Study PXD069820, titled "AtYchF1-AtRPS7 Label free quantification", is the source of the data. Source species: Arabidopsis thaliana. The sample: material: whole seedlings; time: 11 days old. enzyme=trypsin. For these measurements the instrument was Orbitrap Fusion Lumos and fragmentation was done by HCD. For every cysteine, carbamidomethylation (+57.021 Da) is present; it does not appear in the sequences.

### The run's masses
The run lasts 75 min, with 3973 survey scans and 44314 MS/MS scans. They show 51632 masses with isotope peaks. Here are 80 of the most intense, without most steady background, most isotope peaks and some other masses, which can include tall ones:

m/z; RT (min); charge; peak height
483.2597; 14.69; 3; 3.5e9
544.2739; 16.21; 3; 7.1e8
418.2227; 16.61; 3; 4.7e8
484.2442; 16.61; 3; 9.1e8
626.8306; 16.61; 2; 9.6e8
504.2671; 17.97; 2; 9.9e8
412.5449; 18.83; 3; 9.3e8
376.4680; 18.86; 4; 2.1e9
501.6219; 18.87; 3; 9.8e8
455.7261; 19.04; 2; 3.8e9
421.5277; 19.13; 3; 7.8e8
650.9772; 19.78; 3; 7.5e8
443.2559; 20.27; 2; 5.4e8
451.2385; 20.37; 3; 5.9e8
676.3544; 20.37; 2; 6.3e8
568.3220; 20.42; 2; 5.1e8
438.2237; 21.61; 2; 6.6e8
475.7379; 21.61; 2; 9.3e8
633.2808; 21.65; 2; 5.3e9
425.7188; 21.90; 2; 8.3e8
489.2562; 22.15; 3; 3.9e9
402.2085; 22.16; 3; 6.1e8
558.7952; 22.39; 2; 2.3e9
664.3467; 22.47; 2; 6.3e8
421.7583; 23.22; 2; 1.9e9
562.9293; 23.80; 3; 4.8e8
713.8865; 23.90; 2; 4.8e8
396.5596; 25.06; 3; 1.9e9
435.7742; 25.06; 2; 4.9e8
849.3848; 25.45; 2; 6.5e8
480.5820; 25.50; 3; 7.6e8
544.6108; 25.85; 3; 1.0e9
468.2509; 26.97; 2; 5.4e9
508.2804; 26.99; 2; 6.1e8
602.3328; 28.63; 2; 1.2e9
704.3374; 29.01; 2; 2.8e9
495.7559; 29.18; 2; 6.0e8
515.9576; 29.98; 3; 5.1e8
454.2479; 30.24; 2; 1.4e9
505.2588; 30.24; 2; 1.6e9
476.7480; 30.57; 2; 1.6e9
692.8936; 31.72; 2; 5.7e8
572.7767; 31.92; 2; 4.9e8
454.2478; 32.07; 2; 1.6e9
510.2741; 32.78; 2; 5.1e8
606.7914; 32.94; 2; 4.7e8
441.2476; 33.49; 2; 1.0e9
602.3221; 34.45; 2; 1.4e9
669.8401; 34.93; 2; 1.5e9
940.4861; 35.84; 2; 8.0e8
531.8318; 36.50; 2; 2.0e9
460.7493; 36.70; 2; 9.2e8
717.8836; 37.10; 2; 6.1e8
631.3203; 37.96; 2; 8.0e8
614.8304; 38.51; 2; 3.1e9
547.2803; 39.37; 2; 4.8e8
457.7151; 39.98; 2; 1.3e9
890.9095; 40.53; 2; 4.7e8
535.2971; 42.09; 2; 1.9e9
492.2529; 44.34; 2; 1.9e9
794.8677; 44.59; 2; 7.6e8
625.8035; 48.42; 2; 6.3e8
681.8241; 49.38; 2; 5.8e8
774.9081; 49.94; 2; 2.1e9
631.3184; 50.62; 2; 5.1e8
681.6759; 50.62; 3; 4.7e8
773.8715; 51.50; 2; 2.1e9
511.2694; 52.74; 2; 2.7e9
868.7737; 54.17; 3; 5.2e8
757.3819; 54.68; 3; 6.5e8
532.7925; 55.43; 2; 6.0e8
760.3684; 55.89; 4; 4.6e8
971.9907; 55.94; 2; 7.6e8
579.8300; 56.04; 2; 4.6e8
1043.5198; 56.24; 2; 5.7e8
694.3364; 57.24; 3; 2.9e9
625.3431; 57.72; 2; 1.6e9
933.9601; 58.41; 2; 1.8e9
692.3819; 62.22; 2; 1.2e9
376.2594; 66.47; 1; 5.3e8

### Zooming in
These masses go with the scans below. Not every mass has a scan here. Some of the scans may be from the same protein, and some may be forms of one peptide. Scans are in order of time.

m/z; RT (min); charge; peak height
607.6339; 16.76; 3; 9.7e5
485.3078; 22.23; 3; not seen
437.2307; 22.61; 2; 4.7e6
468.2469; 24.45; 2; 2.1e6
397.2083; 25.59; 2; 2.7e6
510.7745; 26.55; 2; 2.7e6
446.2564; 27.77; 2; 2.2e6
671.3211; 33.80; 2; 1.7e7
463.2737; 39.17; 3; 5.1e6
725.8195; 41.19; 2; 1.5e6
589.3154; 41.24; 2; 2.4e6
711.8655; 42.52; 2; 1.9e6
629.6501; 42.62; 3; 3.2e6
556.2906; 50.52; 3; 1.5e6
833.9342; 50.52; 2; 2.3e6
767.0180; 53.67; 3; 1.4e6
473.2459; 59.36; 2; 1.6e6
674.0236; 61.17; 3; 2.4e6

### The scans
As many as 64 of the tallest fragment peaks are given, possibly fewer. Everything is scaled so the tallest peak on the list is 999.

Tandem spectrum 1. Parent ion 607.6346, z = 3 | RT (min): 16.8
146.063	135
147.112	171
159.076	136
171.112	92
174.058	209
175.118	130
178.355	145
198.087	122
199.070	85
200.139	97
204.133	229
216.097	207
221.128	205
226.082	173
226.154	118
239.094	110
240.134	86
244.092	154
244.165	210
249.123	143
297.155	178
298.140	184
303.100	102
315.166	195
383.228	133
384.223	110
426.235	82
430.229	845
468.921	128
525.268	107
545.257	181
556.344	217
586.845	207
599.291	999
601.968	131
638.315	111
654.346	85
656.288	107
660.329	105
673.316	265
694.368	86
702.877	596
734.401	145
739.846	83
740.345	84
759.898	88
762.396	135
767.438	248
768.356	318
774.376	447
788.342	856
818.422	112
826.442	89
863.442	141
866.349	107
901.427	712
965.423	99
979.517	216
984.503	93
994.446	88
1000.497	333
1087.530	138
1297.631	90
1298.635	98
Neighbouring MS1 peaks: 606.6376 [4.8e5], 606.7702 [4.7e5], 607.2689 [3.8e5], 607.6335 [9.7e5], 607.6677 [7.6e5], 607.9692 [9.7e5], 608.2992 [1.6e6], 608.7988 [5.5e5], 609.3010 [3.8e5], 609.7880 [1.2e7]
Ranking:
* [+42.0106]-MENPAEKPDPNPSKPK: 99%
Peak assignments: {"146.063": "a1", "147.112": "y1", "174.058": "b1", "226.154": "y2-H2O", "244.165": "y2", "298.140": "PAE internal", "303.100": "b2", "384.223": "y7²⁺", "426.235": "PAEK internal", "468.921": "y13³⁺", "556.344": "y5", "638.315": "PAEKPD internal", "654.346": "y12²⁺", "694.368": "y13-NH3²⁺", "702.877": "y13²⁺", "759.898": "y14²⁺", "767.438": "y7", "979.517": "y9"}

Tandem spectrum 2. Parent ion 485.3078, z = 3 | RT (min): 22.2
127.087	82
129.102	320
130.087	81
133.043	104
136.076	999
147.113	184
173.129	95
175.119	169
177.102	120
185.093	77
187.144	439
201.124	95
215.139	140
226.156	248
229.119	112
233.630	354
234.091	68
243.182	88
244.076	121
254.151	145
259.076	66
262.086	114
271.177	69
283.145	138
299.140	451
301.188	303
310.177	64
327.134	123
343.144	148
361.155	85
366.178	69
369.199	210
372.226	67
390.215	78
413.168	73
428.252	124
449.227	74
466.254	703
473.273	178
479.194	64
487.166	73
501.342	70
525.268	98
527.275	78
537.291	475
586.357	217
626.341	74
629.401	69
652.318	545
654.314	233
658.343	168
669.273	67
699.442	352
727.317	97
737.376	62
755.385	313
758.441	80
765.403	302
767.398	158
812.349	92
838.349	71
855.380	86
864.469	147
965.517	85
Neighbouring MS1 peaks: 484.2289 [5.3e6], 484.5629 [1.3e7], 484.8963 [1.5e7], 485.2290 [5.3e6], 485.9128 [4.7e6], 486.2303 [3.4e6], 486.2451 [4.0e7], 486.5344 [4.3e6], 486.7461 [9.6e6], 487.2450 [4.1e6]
Ranking: unknown
A peptide near this m/z would explain some peaks: YYCTVIDAPGHR/3 at m/z 484.56, with y1 175.119, b2 327.134, y3 369.199, y4 466.254, b3 487.166, y5 537.291, y6 652.318, y7 765.403, y8 864.469, y9 965.517

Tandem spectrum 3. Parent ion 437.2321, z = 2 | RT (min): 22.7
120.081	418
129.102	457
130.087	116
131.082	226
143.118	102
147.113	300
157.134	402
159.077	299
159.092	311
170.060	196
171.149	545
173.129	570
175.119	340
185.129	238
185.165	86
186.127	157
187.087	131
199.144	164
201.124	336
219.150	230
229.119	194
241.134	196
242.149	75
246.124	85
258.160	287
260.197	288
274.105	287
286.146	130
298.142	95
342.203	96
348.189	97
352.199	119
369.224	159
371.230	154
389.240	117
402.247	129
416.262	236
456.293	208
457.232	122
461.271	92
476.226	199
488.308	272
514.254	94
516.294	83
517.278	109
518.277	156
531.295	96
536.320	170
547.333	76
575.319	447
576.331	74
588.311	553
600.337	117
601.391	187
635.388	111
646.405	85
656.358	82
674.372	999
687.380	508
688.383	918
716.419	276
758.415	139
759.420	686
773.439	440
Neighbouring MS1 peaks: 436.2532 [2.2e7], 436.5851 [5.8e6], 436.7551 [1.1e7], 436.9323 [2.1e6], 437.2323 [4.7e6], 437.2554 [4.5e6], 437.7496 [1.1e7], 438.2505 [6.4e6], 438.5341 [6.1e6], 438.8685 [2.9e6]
Ranking:
* WVGDLQR: 99%
Peak assignments: {"159.092": "imm. W", "175.119": "y1", "258.160": "a2", "416.262": "y3", "531.295": "y4", "588.311": "y5", "687.380": "y6"}

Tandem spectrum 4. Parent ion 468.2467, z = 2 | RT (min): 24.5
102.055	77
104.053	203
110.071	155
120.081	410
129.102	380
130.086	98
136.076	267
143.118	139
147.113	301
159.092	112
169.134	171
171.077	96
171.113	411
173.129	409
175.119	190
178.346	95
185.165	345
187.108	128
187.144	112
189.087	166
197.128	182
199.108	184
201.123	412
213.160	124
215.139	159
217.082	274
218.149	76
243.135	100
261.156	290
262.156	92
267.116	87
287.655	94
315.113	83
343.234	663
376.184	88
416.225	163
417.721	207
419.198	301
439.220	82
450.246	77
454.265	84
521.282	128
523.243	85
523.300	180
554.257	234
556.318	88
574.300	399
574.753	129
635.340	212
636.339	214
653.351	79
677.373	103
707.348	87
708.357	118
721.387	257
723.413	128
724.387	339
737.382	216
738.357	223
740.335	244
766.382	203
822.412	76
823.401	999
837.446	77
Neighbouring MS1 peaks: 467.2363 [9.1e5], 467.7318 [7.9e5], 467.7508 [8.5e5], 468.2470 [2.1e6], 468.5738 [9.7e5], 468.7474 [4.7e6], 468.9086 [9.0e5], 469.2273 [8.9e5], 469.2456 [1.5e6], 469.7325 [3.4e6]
Ranking:
* TPTLFDNK: 99%
Peak assignments: {"120.081": "imm. F", "129.102": "y1-H2O", "130.086": "y1-NH3", "147.113": "y1", "171.113": "a2", "199.108": "b2", "261.156": "y2", "376.184": "y3", "417.721": "y7²⁺", "636.339": "y5", "737.382": "y6"}

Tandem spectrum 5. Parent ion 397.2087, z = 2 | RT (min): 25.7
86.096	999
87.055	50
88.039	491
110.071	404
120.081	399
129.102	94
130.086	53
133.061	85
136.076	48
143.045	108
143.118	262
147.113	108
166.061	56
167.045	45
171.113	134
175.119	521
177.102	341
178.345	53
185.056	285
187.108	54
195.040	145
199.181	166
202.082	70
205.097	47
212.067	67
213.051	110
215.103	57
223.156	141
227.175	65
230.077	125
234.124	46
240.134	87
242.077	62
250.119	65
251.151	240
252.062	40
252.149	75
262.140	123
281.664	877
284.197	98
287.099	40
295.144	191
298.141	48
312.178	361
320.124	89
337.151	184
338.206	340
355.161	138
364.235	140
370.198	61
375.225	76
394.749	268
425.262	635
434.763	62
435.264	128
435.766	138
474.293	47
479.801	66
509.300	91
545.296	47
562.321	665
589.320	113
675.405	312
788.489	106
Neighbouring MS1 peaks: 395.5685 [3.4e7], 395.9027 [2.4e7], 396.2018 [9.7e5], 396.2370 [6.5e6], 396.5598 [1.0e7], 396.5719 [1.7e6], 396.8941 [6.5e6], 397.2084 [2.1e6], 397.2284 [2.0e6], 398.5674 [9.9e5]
Ranking:
* GFDVIDK: 95%
Peak assignments: {"86.096": "imm. L/I", "88.039": "imm. D", "120.081": "imm. F", "129.102": "y1-H2O", "130.086": "y1-NH3", "147.113": "y1", "177.102": "a2", "205.097": "b2", "262.140": "y2", "320.124": "b3", "375.225": "y3", "474.293": "y4", "589.320": "y5"}
Likely interfering peptide: DNGLLLHIHR/3 at m/z 396.56, with y1 175.119, b2 230.077, b3 287.099, y2 312.178, y3 425.262, y4 562.321, y5 675.405, y6 788.489

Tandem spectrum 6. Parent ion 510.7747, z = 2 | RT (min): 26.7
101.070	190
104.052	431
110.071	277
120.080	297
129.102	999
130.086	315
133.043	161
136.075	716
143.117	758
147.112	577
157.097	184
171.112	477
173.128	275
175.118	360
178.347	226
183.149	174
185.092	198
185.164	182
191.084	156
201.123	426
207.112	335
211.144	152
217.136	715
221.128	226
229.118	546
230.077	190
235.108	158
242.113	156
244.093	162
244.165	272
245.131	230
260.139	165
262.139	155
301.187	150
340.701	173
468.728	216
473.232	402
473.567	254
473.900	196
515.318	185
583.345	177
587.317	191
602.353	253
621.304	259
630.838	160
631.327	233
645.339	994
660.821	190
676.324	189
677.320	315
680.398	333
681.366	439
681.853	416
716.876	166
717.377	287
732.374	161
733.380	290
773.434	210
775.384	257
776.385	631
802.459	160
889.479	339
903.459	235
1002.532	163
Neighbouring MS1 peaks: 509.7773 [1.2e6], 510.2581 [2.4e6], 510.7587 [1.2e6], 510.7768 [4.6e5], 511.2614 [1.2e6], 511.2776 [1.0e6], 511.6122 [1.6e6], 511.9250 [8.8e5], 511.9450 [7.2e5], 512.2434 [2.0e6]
Ranking:
* MSSLSPLTGK: 90%
Peak assignments: {"104.052": "imm. M", "129.102": "y1-H2O", "130.086": "y1-NH3", "147.112": "y1", "191.084": "a2", "515.318": "y5", "602.353": "y6", "802.459": "y8"}

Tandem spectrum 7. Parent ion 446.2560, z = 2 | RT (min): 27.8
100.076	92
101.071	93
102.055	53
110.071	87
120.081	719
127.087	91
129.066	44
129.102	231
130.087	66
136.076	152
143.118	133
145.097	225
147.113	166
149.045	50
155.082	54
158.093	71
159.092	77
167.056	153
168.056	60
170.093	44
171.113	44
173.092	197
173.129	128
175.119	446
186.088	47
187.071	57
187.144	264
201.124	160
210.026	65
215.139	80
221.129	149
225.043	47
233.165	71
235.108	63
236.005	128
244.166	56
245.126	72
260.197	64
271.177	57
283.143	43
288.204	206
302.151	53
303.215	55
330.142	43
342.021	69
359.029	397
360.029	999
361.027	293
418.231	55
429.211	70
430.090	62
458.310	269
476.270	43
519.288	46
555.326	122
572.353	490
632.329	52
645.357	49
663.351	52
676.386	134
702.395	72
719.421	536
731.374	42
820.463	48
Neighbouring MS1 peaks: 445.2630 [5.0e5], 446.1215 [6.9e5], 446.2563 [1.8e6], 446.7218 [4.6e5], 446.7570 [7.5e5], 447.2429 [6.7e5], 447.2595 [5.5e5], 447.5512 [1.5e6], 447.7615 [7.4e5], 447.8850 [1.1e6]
Ranking:
* ATFNGIIR: 99%
Peak assignments: {"120.081": "imm. F", "145.097": "a2", "155.082": "b2-H2O", "158.093": "y1-NH3", "173.092": "b2", "175.119": "y1", "271.177": "y2-NH3", "288.204": "y2", "302.151": "b3-H2O", "458.310": "y4", "555.326": "y5-NH3", "572.353": "y5", "702.395": "y6-NH3", "719.421": "y6", "820.463": "y7"}

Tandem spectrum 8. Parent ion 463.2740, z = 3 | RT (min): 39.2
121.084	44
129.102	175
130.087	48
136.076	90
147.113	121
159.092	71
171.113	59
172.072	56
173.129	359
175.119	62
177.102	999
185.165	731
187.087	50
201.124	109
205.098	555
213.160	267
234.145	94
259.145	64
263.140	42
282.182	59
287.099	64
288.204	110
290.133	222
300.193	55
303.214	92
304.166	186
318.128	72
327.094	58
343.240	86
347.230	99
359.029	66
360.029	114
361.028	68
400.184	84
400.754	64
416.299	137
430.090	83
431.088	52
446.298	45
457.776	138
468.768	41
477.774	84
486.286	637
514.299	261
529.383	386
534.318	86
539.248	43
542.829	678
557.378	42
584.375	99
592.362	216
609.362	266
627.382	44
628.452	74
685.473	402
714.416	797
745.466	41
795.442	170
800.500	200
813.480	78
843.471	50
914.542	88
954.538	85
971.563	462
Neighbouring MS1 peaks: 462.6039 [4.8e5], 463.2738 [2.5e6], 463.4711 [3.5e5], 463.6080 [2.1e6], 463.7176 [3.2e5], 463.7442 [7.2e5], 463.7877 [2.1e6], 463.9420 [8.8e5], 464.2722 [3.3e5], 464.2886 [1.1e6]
Ranking:
* FTLRVPEELRK: 75%
Peak assignments: {"129.102": "y1-H2O", "130.087": "y1-NH3", "147.113": "y1", "303.214": "y2", "416.299": "y3", "843.471": "b7"}
Likely interfering peptide: MWYVLSK/2 at m/z 463.74, with y2 234.145, b2 318.128, y3 347.230, y4 446.298, y5 609.362, y6 795.442

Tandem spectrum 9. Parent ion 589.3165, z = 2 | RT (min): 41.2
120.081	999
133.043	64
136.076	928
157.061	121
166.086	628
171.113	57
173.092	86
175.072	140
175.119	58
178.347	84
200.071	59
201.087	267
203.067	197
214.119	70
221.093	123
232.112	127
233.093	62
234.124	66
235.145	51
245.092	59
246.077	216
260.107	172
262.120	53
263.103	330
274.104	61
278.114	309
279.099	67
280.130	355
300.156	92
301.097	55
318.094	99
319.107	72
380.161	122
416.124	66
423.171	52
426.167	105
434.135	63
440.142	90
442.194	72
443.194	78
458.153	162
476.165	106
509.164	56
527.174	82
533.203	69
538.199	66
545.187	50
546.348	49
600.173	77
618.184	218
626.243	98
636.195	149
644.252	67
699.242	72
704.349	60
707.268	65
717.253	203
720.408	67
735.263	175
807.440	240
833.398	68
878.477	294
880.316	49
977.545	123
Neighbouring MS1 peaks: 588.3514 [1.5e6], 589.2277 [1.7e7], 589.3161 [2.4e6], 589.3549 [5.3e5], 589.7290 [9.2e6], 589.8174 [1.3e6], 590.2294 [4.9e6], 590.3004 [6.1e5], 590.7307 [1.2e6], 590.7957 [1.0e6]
Ranking:
* AEVASMTSLLR: 90%
Peak assignments: {"173.092": "a2", "175.119": "y1", "201.087": "b2", "300.156": "b3", "720.408": "y6", "807.440": "y7", "878.477": "y8", "977.545": "y9"}
Likely interfering peptide: SDDGTCVYNF/2 at m/z 589.23, with y1 166.086, b2 203.067, y2 280.130, b3 318.094, y3 443.194, b5 476.165, b6 636.195, b7 735.263

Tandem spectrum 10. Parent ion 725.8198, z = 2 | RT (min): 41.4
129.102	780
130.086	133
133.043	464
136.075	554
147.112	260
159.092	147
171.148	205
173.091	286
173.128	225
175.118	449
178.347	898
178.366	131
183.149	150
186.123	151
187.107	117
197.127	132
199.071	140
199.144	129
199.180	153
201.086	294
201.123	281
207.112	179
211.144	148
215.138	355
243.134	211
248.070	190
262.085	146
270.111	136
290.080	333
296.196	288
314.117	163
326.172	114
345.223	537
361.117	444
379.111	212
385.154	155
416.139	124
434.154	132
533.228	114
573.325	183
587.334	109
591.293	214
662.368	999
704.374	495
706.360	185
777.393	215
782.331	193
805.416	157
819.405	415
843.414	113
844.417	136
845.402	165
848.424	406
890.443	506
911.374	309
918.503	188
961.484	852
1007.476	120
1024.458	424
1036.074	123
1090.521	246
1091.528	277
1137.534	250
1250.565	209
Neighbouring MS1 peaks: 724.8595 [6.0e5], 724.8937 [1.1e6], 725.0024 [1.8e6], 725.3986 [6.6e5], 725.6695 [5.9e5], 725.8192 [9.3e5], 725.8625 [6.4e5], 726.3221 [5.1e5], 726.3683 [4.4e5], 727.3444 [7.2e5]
Ranking:
* AECEAADLMDGLR: 99%
Peak assignments: {"133.043": "imm. C(cam)", "173.091": "a2", "175.118": "y1", "201.086": "b2", "345.223": "y3", "361.117": "b3", "591.293": "y5", "704.374": "y6", "819.405": "y7", "890.443": "y8", "961.484": "y9", "1090.521": "y10", "1091.528": "y10 isotope", "1250.565": "y11"}

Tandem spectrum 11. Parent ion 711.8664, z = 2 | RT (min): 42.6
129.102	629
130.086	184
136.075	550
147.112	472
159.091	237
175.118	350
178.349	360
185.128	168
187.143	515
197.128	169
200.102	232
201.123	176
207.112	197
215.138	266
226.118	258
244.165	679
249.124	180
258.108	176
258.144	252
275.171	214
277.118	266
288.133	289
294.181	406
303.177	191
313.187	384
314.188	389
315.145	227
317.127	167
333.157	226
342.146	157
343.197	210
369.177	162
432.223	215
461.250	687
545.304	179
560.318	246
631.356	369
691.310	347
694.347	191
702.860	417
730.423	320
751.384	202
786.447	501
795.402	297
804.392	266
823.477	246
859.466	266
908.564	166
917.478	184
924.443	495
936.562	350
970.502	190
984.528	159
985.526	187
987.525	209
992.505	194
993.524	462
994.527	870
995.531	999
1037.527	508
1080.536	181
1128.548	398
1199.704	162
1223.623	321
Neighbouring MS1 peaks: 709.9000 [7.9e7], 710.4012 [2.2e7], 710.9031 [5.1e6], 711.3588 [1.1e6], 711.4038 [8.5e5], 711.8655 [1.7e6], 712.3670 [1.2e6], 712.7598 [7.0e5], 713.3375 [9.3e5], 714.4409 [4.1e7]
Ranking:
* QASVLESYLEQR: 99%
Peak assignments: {"136.075": "imm. Y", "175.118": "y1", "200.102": "b2", "303.177": "y2", "369.177": "b4-NH3", "432.223": "y3", "545.304": "y4", "702.860": "parent-H2O²⁺", "795.402": "y6", "924.443": "y7", "1037.527": "y8", "1223.623": "y10"}
Likely interfering peptide: ASFEQEVAVWQK/2 at m/z 711.36, with y1 147.112, y2 275.171, y3 461.250, y4 560.318, y5 631.356, y6 730.423, y7 859.466, y8 987.525

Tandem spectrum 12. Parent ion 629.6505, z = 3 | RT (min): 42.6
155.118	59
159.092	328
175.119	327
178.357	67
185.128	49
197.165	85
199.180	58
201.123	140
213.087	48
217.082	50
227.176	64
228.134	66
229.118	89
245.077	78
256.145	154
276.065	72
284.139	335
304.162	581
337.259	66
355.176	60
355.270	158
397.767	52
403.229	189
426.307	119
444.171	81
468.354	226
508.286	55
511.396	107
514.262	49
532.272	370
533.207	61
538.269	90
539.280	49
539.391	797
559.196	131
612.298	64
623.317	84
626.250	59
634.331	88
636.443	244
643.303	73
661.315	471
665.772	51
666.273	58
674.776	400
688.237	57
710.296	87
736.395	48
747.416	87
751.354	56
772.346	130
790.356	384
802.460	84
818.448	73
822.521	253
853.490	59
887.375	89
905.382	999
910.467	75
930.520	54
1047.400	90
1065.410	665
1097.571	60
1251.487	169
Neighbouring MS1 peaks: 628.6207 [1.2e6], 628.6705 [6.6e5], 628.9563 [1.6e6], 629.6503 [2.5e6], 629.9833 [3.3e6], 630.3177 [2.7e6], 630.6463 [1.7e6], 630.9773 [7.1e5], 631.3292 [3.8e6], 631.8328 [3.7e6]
Ranking:
* KLILAPWCDEEEVER: 99%
Peak assignments: {"159.092": "imm. W", "175.119": "y1", "185.128": "LA internal", "199.180": "LI-CO internal", "201.123": "EV-CO internal", "217.082": "DE-CO internal", "227.176": "LI internal", "229.118": "EV internal", "245.077": "DE internal", "256.145": "PW-CO internal", "276.065": "CD internal", "284.139": "PW internal", "304.162": "y2", "337.259": "b3-H2O", "355.176": "APW internal", "355.270": "b3", "403.229": "y3", "444.171": "PWC internal", "468.354": "b4", "511.396": "a5", "514.262": "y4-H2O", "532.272": "y4", "533.207": "y8²⁺", "539.391": "b5", "559.196": "PWCD internal", "626.250": "y9²⁺", "636.443": "b6", "643.303": "y5-H2O", "661.315": "y5", "665.772": "y10-H2O²⁺", "666.273": "y10-H2O²⁺ isotope", "674.776": "y10²⁺", "688.237": "PWCDE internal", "710.296": "y11²⁺", "772.346": "y6-H2O", "790.356": "y6", "822.521": "b7", "887.375": "y7-H2O", "905.382": "y7", "1047.400": "y8-H2O", "1065.410": "y8", "1097.571": "b9", "1251.487": "y9"}

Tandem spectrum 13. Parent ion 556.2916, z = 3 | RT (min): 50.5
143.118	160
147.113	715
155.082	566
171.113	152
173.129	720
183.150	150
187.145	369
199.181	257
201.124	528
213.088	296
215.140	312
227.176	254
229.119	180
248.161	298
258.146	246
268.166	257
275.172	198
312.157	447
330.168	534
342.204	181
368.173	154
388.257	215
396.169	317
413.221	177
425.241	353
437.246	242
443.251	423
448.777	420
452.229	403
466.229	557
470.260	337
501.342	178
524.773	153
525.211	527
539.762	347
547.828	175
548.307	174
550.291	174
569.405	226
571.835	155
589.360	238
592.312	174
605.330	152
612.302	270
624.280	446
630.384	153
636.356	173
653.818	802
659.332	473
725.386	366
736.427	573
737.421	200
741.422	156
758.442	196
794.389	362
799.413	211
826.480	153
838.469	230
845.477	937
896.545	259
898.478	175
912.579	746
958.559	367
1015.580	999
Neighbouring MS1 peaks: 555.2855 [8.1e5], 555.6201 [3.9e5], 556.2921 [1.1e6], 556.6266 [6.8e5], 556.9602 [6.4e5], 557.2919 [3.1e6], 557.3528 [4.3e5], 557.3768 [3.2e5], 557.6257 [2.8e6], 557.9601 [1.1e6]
Ranking:
* [-17.0265]-QFHEVIGHFVEITK: 99%
Peak assignments: {"147.113": "y1", "248.161": "y2", "342.204": "EVI internal", "368.173": "a3", "396.169": "b3", "437.246": "y7²⁺", "443.251": "VEIT internal", "466.229": "b8²⁺", "470.260": "y12³⁺", "525.211": "b4", "539.762": "b9²⁺", "550.291": "parent-H2O³⁺", "571.835": "y10²⁺", "589.360": "y5", "624.280": "b5", "636.356": "y11²⁺", "653.818": "b11²⁺", "736.427": "y6", "794.389": "b7"}

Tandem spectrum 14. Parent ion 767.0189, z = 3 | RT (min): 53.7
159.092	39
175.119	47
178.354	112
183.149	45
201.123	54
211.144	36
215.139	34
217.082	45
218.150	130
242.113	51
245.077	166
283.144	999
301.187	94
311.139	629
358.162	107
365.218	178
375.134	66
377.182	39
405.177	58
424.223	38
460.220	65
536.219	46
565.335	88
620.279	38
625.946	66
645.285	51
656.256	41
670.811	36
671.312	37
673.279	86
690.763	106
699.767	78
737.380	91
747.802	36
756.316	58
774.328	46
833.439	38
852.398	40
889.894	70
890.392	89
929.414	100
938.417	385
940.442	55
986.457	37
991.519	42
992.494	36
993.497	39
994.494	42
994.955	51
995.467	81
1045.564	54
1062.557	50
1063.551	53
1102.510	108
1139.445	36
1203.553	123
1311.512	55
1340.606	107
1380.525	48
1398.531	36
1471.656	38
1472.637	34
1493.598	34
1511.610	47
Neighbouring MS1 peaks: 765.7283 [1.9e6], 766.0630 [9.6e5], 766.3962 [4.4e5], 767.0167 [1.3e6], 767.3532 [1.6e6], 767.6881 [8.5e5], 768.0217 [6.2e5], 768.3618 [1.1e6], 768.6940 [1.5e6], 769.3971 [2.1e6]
Ranking:
* FYLPGSYMHTYSDGDSIFAK: 99%
Peak assignments: {"183.149": "LP-CO internal", "201.123": "y2-NH3", "211.144": "LP internal", "218.150": "y2", "242.113": "PGS internal", "283.144": "a2", "311.139": "b2", "365.218": "y3", "405.177": "PGSY internal", "424.223": "b3", "536.219": "PGSYM internal", "565.335": "y5", "625.946": "y17³⁺", "670.811": "y12²⁺", "671.312": "y12²⁺ isotope", "673.279": "PGSYMH internal", "737.380": "y7", "852.398": "y8", "889.894": "y16²⁺", "890.392": "y16²⁺ isotope", "929.414": "y17-H2O²⁺", "938.417": "y17²⁺", "986.457": "y18-NH3²⁺", "994.955": "y18²⁺", "1102.510": "y10", "1203.553": "y11", "1340.606": "y12", "1471.656": "y13"}

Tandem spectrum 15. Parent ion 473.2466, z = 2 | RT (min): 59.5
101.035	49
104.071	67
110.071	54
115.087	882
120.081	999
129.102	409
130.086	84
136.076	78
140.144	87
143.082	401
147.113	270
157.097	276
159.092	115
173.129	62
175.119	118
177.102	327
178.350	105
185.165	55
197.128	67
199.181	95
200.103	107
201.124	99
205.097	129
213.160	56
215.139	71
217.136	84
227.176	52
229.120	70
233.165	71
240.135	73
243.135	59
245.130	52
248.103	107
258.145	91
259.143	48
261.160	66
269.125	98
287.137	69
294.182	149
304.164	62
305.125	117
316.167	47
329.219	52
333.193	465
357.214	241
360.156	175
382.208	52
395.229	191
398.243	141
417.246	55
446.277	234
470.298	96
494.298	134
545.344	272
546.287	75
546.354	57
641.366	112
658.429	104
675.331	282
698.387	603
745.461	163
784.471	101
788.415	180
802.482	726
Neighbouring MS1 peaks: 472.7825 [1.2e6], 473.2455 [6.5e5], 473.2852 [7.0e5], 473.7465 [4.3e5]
Ranking: none found

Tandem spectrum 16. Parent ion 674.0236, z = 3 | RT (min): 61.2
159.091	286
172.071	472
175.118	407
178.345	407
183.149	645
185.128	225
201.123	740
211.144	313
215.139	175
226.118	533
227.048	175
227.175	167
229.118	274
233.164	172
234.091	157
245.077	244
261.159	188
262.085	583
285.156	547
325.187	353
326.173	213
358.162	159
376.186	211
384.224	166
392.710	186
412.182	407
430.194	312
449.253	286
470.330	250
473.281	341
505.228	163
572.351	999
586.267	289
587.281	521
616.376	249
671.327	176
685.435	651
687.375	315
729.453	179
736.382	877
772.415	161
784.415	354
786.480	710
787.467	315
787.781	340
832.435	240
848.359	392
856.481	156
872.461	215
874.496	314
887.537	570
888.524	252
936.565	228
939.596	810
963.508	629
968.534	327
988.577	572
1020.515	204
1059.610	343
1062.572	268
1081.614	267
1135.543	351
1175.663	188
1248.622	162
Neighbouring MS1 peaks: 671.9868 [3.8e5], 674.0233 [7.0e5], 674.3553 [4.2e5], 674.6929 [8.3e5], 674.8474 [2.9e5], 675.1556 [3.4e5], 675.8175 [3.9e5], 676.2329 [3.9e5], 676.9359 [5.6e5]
Ranking:
* TCPQVFDIATTTIVNALR: 99%
Peak assignments: {"175.118": "y1", "234.091": "a2", "262.085": "b2", "285.156": "VNA internal", "325.187": "PQV internal", "376.186": "FDI internal", "473.281": "y4", "572.351": "y5", "586.267": "b5", "587.281": "PQVFD internal", "685.435": "y6", "786.480": "y7", "848.359": "b7", "887.537": "y8", "988.577": "y9", "1059.610": "y10"}

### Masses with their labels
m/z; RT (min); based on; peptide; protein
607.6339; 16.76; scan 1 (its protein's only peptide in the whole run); [+42.0106]-MENPAEKPDPNPSKPK; Outer membrane OMP85 family protein (A0A5S9Y1Z2) (rests on one peptide)
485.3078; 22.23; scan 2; no label; -
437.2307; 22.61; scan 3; WVGDLQR; RHIP1
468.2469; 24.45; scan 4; TPTLFDNK; PER37 (or a close relative)
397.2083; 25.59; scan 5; GFDVIDK; PER37 (or a close relative)
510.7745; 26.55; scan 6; MSSLSPLTGK; PER37 (or a close relative)
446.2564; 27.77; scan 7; ATFNGIIR; ACLA-1 (or a close relative)
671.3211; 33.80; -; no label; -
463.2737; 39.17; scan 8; FTLRVPEELRK (uncertain); -
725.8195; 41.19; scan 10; AECEAADLMDGLR; RHIP1
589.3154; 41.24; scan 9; AEVASMTSLLR; RHIP1
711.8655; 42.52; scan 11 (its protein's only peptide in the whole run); QASVLESYLEQR; NERD domain-containing protein (A0A5S9WS47) (rests on one peptide)
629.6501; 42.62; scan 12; KLILAPWCDEEEVER; At3g62120
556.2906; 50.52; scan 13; [-17.0265]-QFHEVIGHFVEITK; PURA1
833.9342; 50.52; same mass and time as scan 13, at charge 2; [-17.0265]-QFHEVIGHFVEITK; PURA1
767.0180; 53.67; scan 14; FYLPGSYMHTYSDGDSIFAK; TMN12
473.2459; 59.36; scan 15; no label; -
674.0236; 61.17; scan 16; TCPQVFDIATTTIVNALR; PER37

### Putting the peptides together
- Scans 3, 9 and 10: 3 peptides of RGS1-HXK1-interacting protein 1 (RHIP1, Q84K90). These scans cover residues 47-53, 209-221 and 233-243 of its 263 residues.
- Scans 4, 5, 6 and 16: 4 peptides of Peroxidase 37 (PER37, Q9LDN9). These scans cover residues 32-49, 98-104, 247-254 and 306-315 of its 346 residues. 3 of the peptides could also come from a close relative.